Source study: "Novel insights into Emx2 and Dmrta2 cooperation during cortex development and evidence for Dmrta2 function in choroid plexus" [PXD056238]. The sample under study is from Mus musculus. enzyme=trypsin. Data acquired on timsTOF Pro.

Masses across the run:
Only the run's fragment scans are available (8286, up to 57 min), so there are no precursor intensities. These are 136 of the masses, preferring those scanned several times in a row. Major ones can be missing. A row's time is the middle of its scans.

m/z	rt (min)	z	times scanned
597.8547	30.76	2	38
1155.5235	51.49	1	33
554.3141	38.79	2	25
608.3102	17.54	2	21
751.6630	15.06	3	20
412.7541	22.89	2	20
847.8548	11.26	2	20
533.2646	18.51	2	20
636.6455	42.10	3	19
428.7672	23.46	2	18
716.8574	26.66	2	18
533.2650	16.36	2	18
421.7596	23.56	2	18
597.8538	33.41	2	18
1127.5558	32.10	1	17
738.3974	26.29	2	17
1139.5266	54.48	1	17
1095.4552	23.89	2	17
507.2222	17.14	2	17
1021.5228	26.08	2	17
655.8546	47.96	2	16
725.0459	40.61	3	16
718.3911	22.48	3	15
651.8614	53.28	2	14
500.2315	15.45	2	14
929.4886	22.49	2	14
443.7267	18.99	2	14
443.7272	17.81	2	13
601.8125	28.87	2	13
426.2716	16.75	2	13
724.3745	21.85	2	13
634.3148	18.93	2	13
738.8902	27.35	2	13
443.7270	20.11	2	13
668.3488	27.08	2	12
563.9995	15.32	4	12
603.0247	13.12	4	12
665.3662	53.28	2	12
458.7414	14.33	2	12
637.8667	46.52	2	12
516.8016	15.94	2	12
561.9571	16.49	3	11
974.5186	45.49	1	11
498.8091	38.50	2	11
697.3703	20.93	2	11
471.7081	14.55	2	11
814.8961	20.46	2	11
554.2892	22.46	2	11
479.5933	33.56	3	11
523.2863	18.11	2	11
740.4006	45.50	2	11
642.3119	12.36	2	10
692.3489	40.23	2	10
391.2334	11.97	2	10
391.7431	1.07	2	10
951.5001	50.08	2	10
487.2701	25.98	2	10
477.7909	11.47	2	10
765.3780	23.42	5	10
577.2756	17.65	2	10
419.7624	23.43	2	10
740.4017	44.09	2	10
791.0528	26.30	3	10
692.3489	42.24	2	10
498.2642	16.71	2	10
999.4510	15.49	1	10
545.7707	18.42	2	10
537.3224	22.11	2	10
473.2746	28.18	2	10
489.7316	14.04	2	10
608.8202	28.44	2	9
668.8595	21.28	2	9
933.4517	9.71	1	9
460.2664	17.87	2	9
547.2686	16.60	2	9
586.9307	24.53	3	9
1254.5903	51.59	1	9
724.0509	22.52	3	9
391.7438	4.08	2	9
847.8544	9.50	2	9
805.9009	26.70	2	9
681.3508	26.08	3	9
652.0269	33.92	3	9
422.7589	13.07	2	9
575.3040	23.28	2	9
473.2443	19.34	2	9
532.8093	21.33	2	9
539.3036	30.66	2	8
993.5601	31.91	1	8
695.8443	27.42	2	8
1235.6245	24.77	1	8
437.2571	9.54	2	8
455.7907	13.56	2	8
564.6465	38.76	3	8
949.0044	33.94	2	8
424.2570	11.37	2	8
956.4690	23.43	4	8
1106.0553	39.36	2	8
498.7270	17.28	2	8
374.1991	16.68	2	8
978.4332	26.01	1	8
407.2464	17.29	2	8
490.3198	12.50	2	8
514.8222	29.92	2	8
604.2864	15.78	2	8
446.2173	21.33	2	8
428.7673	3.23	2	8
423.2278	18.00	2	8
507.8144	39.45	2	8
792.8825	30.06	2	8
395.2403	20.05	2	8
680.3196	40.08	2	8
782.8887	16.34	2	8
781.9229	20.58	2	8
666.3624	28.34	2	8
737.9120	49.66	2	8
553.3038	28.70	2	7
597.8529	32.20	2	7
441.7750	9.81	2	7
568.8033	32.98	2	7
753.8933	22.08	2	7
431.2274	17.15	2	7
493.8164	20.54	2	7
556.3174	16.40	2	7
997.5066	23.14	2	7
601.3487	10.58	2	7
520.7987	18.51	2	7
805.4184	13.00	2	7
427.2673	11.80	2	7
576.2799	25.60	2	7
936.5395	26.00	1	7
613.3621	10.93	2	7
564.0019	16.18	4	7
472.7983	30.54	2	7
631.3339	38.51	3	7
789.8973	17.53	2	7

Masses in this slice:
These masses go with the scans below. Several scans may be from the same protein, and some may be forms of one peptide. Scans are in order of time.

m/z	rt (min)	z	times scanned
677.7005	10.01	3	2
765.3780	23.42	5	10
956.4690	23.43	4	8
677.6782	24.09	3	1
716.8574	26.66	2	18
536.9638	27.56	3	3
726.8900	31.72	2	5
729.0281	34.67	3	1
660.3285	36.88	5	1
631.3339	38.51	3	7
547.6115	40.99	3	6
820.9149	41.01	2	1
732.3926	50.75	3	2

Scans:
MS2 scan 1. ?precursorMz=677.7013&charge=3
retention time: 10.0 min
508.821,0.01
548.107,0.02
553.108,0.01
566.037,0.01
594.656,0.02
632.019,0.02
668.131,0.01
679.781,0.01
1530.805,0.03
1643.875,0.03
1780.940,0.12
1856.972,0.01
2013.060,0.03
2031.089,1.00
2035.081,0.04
Explained peaks: y13 (1530.805), y14 +I (1643.875), y15 +H (1780.940), b16 (1856.972), p (2031.089)
Possible sequences:
- HIHITQATETTTTRHKR [0.90]

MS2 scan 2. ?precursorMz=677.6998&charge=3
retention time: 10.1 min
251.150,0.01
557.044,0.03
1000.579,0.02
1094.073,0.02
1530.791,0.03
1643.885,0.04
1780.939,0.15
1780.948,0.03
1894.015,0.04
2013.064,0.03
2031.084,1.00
The same precursor as scan 1 and at about the same time. Shared peaks include scan 1's y13, y14 and y15.
Explained peaks: y8 (1000.579), y13 (1530.791), y14 +I (1643.885), y15 +H (1780.939), y16 +I (1894.015), b2 +HI (251.150), p (2031.084)
Possible sequences:
- HIHITQATETTTTRHKR [0.90]

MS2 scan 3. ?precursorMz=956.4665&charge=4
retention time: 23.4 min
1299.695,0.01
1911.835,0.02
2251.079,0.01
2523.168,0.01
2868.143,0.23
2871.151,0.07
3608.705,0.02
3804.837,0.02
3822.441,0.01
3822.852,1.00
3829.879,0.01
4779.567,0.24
Explained peaks: y13 (1299.695), y22 (2251.079), y36 (3608.705), p (3822.852)
Possible sequences:
- TIDLGAAAHYTGDKASPDQNASTHTPQSSAKPSVPSSK [0.60]

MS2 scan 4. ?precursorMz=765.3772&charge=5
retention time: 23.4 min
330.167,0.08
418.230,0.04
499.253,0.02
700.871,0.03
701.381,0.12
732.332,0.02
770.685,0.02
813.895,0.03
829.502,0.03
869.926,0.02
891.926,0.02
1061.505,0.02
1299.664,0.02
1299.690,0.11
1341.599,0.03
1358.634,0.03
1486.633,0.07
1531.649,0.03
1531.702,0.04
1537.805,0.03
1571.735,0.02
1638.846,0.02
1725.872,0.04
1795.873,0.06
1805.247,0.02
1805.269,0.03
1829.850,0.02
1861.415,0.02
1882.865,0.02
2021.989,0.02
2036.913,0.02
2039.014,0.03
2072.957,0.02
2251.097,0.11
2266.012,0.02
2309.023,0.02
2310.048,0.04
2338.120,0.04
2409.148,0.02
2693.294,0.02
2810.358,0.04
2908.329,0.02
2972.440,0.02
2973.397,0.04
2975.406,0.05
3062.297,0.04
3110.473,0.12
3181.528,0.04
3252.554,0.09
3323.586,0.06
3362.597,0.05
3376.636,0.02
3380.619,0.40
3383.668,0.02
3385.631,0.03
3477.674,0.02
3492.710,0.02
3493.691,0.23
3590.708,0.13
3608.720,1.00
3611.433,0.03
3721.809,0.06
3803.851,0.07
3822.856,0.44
Explained peaks: y4 (418.230), y7 +PSV (701.381), y13 (1299.690), y14++ +T (700.871), y15 +H (1537.805), y16 +T (1638.846), y17 +S (1725.872), y20 +QNA (2039.014), y22 +PD (2251.097), y23 +S (2338.120), y24 +A (2409.148), y28 (2810.358), y29 +Y (2973.397), y30 +H (3110.473), y31 +A (3181.528), y32 +A (3252.554), y33 +A (3323.586), y34 +G (3380.619), y35 +L (3493.691), y36 +D (3608.720), y37 +I (3721.809), y37++ (1861.415), b3 +TID (330.167), y20-NH3 (2021.989), y34-H2O (3362.597), y36-H2O (3590.708), y36-H2O++ (1795.873), p (3822.856)
Possible sequences:
- TIDLGAAAHYTGDKASPDQNASTHTPQSSAKPSVPSSK [0.99]

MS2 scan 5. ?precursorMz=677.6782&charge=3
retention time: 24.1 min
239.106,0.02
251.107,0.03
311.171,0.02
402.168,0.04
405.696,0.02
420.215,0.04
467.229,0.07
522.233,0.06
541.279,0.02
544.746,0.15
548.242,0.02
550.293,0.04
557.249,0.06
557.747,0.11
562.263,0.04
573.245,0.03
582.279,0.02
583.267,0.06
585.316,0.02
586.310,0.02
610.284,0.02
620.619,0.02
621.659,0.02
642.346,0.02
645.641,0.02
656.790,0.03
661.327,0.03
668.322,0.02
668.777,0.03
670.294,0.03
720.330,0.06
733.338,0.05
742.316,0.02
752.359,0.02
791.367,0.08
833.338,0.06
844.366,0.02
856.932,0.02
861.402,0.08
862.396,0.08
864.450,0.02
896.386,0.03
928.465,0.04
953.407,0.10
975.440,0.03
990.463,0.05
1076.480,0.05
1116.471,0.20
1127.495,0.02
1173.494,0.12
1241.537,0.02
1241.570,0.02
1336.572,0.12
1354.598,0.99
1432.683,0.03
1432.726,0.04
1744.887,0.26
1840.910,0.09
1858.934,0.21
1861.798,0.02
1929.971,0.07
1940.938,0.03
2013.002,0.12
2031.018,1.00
Explained peaks: y4 (420.215), y5 +Y (583.267), y6 +H (720.330), y7 +A (791.367), y8 +A (862.396), y9++ +A (467.229), y10 +G (990.463), y14 (1432.726), y17 +PSK (1744.887), y18 +N (1858.934), y19 +A (1929.971), b9 (928.465), b12++ +LGA (585.316), b17++ (856.932), y17-NH3++ (864.450), y18-H2O (1840.910), b6-NH3 (582.279), b11-NH3++ (541.279), p (2031.018), int PSKTID (642.346)
Possible sequences:
- TANPSKTIDLGAAAHYTGDK [0.99]

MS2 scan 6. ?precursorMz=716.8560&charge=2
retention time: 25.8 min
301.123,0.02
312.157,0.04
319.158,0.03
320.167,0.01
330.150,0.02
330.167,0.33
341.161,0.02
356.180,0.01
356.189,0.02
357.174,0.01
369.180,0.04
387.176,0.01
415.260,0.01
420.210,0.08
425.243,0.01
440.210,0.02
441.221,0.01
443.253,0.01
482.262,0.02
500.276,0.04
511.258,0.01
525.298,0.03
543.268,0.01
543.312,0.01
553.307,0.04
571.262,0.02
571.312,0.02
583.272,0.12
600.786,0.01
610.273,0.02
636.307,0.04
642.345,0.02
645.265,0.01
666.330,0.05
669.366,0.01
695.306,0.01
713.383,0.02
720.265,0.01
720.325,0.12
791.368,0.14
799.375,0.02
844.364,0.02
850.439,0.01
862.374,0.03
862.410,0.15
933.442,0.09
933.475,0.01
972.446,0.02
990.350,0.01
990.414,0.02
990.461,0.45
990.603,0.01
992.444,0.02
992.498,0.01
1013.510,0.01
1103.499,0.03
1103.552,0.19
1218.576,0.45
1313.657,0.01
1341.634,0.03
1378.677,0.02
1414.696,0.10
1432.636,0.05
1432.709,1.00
Relative to scan 5, this peptide measures about 598.32 Da lighter. The peaks in common include scan 5's y4, y5, y6, y7, y8 and y10.
Explained peaks: y3 +GDK (319.158), y4 +T (420.210), y5 +Y (583.272), y6 +H (720.325), y7 +A (791.368), y8 +A (862.410), y9 +A (933.442), y10 +G (990.461), y11 +L (1103.552), y12 +D (1218.576), y13++ +I (666.330), b3 +TID (330.167), b4 +L (443.253), b5 +G (500.276), b6 +A (571.312), b7 +A (642.345), b8 +A (713.383), b9 +H (850.439), b10 +Y (1013.510), y7-H2O++ (387.176), y10-H2O (972.446), y11-H2O++ (543.268), y12-H2O++ (600.786), y13-H2O (1313.657), b3-H2O (312.157), b4-H2O (425.243), b5-H2O (482.262), b6-H2O (553.307), a6 (543.312), p (1432.709), int DLGA (357.174)
Possible sequences:
- TIDLGAAAHYTGDK [0.99]

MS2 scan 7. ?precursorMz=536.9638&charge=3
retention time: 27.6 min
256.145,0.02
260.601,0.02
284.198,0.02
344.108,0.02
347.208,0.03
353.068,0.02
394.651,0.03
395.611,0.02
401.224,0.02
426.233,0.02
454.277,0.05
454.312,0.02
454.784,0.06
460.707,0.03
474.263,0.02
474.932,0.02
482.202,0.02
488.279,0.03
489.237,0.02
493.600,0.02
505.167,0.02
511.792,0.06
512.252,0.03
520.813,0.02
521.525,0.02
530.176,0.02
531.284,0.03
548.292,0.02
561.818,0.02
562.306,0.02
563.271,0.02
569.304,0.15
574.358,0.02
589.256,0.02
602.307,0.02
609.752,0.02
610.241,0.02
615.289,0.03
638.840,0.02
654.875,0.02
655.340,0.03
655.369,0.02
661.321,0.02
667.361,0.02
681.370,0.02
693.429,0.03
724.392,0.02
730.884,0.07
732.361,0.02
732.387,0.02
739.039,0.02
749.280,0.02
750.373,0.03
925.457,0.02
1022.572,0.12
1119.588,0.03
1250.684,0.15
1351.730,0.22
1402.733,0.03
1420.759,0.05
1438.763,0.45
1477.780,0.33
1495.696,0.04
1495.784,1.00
Explained peaks: y5++ (347.208), y7++ +TI (454.277), y8 +D (1022.572), y8++ (511.792), y9++ +D (569.304), y10 +I (1250.684), y11 +T (1351.730), y12 +S (1438.763), y13 +G (1495.784), y9-H2O (1119.588), y11-H2O++ (667.361), y12-H2O (1420.759), y13-H2O (1477.780), p-NH3+++ (531.284)
Possible sequences:
- IGSTIDDTISKFRR [0.99]

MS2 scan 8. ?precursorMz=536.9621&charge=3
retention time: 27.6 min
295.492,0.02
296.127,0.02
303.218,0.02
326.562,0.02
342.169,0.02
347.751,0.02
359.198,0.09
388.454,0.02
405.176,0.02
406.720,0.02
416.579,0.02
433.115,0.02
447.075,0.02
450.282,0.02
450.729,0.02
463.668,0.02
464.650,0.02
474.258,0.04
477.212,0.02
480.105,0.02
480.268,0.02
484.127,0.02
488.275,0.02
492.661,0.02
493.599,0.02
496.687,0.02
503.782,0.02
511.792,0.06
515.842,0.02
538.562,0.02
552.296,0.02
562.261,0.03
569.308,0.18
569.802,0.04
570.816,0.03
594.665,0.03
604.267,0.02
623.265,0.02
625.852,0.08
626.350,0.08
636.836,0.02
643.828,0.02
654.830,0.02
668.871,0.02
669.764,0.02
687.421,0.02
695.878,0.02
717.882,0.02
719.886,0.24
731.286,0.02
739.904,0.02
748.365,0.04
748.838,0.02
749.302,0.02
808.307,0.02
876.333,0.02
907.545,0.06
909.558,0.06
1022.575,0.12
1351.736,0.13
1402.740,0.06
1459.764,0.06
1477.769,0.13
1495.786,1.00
The same precursor as scan 7 and at about the same time. Recurring here: that scan's y8, y8++, y9++, y11 and y13.
Explained peaks: y7 (907.545), y8 +D (1022.575), y8++ (511.792), y9++ +D (569.308), y10++ +I (625.852), y11 +T (1351.736), y12++ +S (719.886), y13 +G (1495.786), b4 (359.198), b13++ (717.882), y13-H2O (1477.769), y10++ iso1 (626.350)
Possible sequences:
- IGSTIDDTISKFRR [0.99]

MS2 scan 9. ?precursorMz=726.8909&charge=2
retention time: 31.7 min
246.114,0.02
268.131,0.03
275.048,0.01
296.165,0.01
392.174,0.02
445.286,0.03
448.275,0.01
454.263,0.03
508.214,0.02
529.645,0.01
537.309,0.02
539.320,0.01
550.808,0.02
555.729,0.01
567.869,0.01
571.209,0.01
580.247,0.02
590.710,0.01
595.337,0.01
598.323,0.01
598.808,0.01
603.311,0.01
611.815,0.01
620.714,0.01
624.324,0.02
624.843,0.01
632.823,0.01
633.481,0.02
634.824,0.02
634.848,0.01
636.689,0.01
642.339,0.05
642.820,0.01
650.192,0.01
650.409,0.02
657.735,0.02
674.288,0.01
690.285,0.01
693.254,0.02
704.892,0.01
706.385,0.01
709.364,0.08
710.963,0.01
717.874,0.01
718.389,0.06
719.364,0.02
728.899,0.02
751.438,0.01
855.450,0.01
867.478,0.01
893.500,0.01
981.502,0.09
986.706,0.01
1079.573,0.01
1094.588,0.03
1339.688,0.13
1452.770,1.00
Explained peaks: y4 (537.309), y5 +I (650.409), y6 +T (751.438), y8 +DD (981.502), y9 +I (1094.588), y10++ +T (598.323), y12 +GS (1339.688), y11-H2O++ (632.823), b5-H2O (454.263), p-H2O++ (717.874), p-NH3++ (718.389), p (1452.770)
Possible sequences:
- IGSTIDDTISKFR [0.99]

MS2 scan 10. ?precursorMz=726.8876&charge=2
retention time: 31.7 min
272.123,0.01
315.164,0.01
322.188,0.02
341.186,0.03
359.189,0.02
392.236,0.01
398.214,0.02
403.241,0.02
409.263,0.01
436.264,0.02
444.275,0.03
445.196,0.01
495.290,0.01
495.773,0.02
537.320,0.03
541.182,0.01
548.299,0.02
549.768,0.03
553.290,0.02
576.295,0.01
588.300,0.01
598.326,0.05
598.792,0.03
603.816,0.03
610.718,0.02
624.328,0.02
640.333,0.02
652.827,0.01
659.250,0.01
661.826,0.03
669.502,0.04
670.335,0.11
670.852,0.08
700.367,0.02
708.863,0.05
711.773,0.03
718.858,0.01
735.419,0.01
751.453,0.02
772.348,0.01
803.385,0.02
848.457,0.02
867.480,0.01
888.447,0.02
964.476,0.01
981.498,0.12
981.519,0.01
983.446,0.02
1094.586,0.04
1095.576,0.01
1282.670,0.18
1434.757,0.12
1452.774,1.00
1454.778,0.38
Same precursor as scan 9 and at about the same time. The peaks in common include that scan's y4, y6, y8, y9 and y10++.
Explained peaks: y2 +FR (322.188), y4 +SK (537.320), y6 +TI (751.453), y8 +DD (981.498), y9 +I (1094.586), y10++ +T (598.326), y11 +S (1282.670), y12++ +G (670.335), b4 (359.189), b8 (803.385), y7-H2O (848.457), y8-NH3 (964.476), y12-NH3++ (661.826), b4-H2O (341.186), p (1452.774), int TIDD (445.196)
Possible sequences:
- IGSTIDDTISKFR [0.99]

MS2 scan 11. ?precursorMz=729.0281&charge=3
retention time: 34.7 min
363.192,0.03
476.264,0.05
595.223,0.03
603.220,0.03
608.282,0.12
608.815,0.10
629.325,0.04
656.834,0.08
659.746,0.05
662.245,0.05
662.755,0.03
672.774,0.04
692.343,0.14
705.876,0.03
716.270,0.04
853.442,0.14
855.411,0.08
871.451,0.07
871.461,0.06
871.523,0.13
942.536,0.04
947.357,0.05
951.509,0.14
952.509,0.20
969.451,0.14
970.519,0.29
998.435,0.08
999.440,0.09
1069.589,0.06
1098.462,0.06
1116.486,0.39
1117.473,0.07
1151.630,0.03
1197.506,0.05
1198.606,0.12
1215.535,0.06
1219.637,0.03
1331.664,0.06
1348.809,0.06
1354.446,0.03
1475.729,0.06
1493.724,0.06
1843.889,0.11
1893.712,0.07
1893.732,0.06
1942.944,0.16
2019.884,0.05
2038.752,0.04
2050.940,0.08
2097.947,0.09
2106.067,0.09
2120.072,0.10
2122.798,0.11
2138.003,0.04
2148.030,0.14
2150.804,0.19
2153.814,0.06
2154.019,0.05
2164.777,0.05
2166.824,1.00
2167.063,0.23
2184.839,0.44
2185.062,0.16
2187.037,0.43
Explained peaks: y3 +ESK (363.192), y4 +I (476.264), y6 +SE (692.343), y7 +Y (855.411), y8 +N (969.451), y9 +M(ox) (1116.486), y10++ +V (608.282), y16 (1843.889), y17 +V (1942.944), b8 (871.451), b9 +V (970.519), b10 +V (1069.589), b11++ +M(ox) (608.815), b13 +NY (1493.724), y9-H2O (1098.462), b8-H2O (853.442), b9-H2O (952.509), b11-H2O (1198.606), b12-H2O++ (656.834), b13-H2O (1475.729), p (2185.062)
Possible sequences:
- ELVDKATNVVM(ox)NYSEIESK [0.99]

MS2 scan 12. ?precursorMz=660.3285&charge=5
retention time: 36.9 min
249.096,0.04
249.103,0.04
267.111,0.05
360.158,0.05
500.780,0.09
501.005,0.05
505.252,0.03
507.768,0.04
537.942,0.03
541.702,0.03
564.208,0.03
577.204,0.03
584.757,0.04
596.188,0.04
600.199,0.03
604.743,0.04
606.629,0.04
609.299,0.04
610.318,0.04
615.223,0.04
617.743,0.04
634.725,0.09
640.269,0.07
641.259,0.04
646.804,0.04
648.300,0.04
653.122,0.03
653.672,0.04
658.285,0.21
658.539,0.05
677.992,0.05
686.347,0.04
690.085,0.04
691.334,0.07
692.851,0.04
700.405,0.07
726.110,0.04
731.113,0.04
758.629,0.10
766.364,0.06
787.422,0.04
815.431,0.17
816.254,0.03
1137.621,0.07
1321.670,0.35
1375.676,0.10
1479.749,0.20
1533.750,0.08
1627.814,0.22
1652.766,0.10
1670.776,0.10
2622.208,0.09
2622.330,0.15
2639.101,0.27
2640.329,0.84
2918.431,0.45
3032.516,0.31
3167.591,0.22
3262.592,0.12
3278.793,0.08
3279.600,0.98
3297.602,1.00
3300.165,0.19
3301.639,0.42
Explained peaks: y6 (700.405), y7 +D (815.431), y9++ +GK (500.780), y10 +H (1137.621), y12++ +DE (691.334), y14 +FV (1627.814), y22 (2640.329), y24 +YD (2918.431), b2 +EH (267.111), b5 +IYD (658.285), b12 (1533.750), b13 +H (1670.776), b14+++ +F (606.629), b16+++ +VD (677.992), y22-H2O (2622.330), b2-H2O (249.096), b5-H2O (640.269), b13-H2O (1652.766), p (3297.602)
Possible sequences:
- EHIYDLRSLENYHFVDEHGKDQGINIR [0.90]

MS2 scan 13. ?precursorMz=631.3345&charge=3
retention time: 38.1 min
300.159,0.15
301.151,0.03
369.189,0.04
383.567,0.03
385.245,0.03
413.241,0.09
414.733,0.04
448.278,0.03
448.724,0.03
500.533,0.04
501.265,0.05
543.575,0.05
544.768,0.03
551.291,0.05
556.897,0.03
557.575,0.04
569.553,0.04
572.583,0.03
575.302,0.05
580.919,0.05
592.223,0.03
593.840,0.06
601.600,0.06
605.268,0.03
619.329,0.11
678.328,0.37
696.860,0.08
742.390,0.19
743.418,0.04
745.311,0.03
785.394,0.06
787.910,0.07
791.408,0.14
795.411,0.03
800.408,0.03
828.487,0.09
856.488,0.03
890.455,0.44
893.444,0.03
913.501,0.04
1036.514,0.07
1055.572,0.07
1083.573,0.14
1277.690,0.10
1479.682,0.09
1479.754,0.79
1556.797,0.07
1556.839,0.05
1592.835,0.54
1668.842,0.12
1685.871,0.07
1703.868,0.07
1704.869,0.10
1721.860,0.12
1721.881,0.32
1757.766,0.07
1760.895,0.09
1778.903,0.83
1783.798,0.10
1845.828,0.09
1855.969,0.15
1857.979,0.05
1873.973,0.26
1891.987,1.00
Explained peaks: y4 (448.278), y6 +DD (678.328), y7 +I (791.408), y10 +GST (1036.514), y11++ +I (575.302), y12 +K (1277.690), y13++ +D (696.860), y14 +S (1479.754), y15 +L (1592.835), y16 +E (1721.881), y17 +G (1778.903), b3 +LGE (300.159), b4 +L (413.241), b8 (856.488), b9 +G (913.501), b11++ +ST (551.291), y15-H2O++ (787.910), y16-H2O (1703.868), y16-NH3 (1704.869), y17-H2O (1760.895), b11-H2O (1083.573), a4 (385.245), a8 (828.487), p (1891.987)
Possible sequences:
- LGELSDKIGSTIDDTISK [0.99]

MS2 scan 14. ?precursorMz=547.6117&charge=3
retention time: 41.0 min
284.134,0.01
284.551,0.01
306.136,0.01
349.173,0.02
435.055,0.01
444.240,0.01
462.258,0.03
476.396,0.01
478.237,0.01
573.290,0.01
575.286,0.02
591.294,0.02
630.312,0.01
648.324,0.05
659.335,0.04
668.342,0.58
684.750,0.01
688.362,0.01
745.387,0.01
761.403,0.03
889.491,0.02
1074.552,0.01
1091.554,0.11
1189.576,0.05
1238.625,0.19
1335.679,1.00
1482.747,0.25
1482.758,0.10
Explained peaks: y3 +SDK (349.173), y4 +L (462.258), y5 +E (591.294), y6 +G (648.324), y7 +L (761.403), y8 +K (889.491), y10 +SD (1091.554), y11 +F (1238.625), y12 +P (1335.679), y12++ (668.342), y13 +F (1482.747), y4-H2O (444.240), y5-H2O (573.290), y6-H2O (630.312), y12-H2O++ (659.335), int PFSDK (575.286), int PFSDKL (688.362)
Possible sequences:
- SAFPFSDKLGELSDK [0.99]

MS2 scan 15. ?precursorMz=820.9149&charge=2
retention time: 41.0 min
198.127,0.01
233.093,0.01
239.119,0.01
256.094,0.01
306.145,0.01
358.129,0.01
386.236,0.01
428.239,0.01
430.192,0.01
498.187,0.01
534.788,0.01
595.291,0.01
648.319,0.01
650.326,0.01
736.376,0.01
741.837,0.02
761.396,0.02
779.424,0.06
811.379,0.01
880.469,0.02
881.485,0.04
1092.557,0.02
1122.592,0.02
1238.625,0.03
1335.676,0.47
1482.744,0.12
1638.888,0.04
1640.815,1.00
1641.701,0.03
The same neutral mass as scan 14, at another charge and at about the same time. The peaks in common include scan 14's y6, y7, y11, y12 and y13.
Explained peaks: y6 (648.319), y7 +L (761.396), y11 (1238.625), y12 +P (1335.676), y13 +F (1482.744), b3 +SAF (306.145), p (1640.815)
Possible sequences:
- SAFPFSDKLGELSDK [0.90]

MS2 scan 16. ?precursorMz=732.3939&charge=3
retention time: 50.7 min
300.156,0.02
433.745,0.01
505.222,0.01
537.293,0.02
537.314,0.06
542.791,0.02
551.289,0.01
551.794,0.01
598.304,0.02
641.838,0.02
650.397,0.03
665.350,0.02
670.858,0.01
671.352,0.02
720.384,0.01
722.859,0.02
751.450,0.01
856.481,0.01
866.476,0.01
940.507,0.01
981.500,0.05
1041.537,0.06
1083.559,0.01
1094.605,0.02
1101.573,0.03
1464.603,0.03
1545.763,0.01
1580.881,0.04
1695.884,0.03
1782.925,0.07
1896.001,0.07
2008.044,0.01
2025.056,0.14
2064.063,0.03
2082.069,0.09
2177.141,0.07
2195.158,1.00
Relative to scan 13, this peptide measures about 303.18 Da heavier. The peaks in common include scan 13's b3, b8 and b11++. Shifted by that mass: scan 13's y4 to 751.450 (y6 here), y6 to 981.500 (y8 here), y7 to 1094.605 (y9 here), y12 to 1580.881 (y14 here), y14 to 1782.925 (y16 here).
Explained peaks: y4 (537.314), y5 +I (650.397), y6 +T (751.450), y7 +D (866.476), y7++ (433.745), y8 +D (981.500), y9 +I (1094.605), y11++ +ST (641.838), y14 +KIG (1580.881), y15 +D (1695.884), y16 +S (1782.925), y17 +L (1896.001), y18 +E (2025.056), y19 +G (2082.069), y19++ (1041.537), b3 +LGE (300.156), b8 (856.481), b11 +GST (1101.573), b11++ (551.289), b13++ +ID (665.350), b14++ +D (722.859), b15 +T (1545.763), y18-NH3 (2008.044), y19-H2O (2064.063), b11-H2O (1083.559), p (2195.158), b11++ iso1 (551.794)
Possible sequences:
- LGELSDKIGSTIDDTISKFR [0.99]

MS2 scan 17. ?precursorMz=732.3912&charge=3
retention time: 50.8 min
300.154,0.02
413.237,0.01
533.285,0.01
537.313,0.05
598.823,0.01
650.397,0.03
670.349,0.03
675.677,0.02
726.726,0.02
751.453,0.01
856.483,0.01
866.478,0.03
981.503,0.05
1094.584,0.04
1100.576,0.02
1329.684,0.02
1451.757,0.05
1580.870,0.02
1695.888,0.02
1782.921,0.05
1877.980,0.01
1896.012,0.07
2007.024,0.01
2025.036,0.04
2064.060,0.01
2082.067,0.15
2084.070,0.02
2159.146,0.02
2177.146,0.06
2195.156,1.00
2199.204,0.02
The same precursor as scan 16 and at about the same time. Shared peaks include scan 16's y8, y9, y14, y15, y16, y17, y18 and y19.
Explained peaks: y4 (537.313), y5 +I (650.397), y6 +T (751.453), y7 +D (866.478), y8 +D (981.503), y9 +I (1094.584), y12++ +GST (670.349), y14 +KI (1580.870), y15 +D (1695.888), y16 +S (1782.921), y17 +L (1896.012), y18 +E (2025.036), y19 +G (2082.067), b3 +LGE (300.154), b4 +L (413.237), b8 (856.483), b13 (1329.684), y17-H2O (1877.980), y18-H2O (2007.024), y19-H2O (2064.060), b12-H2O++ (598.823), p-NH3+++ (726.726), p (2195.156)
Possible sequences:
- LGELSDKIGSTIDDTISKFR [0.99]

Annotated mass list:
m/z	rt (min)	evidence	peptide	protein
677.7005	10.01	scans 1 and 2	HIHITQATETTTTRHKR	Clint1
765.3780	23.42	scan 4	TIDLGAAAHYTGDKASPDQNASTHTPQSSAKPSVPSSK	Clint1
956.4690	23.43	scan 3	TIDLGAAAHYTGDKASPDQNASTHTPQSSAKPSVPSSK (uncertain)	Clint1, if the peptide is right
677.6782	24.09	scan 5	TANPSKTIDLGAAAHYTGDK	Clint1
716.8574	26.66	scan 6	TIDLGAAAHYTGDK	Clint1
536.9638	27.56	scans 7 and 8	IGSTIDDTISKFRR	Clint1
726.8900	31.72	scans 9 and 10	IGSTIDDTISKFR	Clint1
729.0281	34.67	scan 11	ELVDKATNVVM(ox)NYSEIESK	a variant or close relative of Clint1
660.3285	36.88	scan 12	EHIYDLRSLENYHFVDEHGKDQGINIR	Clint1
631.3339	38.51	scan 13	LGELSDKIGSTIDDTISK	Clint1
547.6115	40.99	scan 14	SAFPFSDKLGELSDK	Clint1
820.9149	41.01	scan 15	SAFPFSDKLGELSDK	Clint1
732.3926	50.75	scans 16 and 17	LGELSDKIGSTIDDTISKFR	Clint1

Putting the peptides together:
- Scans 1, 2, 4, 5, 6, 7, 8, 9, 10, 11, 12, 13, 14, 15, 16 and 17: 11 peptides of Clathrin interactor 1 (Clint1, Q99KN9) or of its close relatives. Scan 3 may belong here too.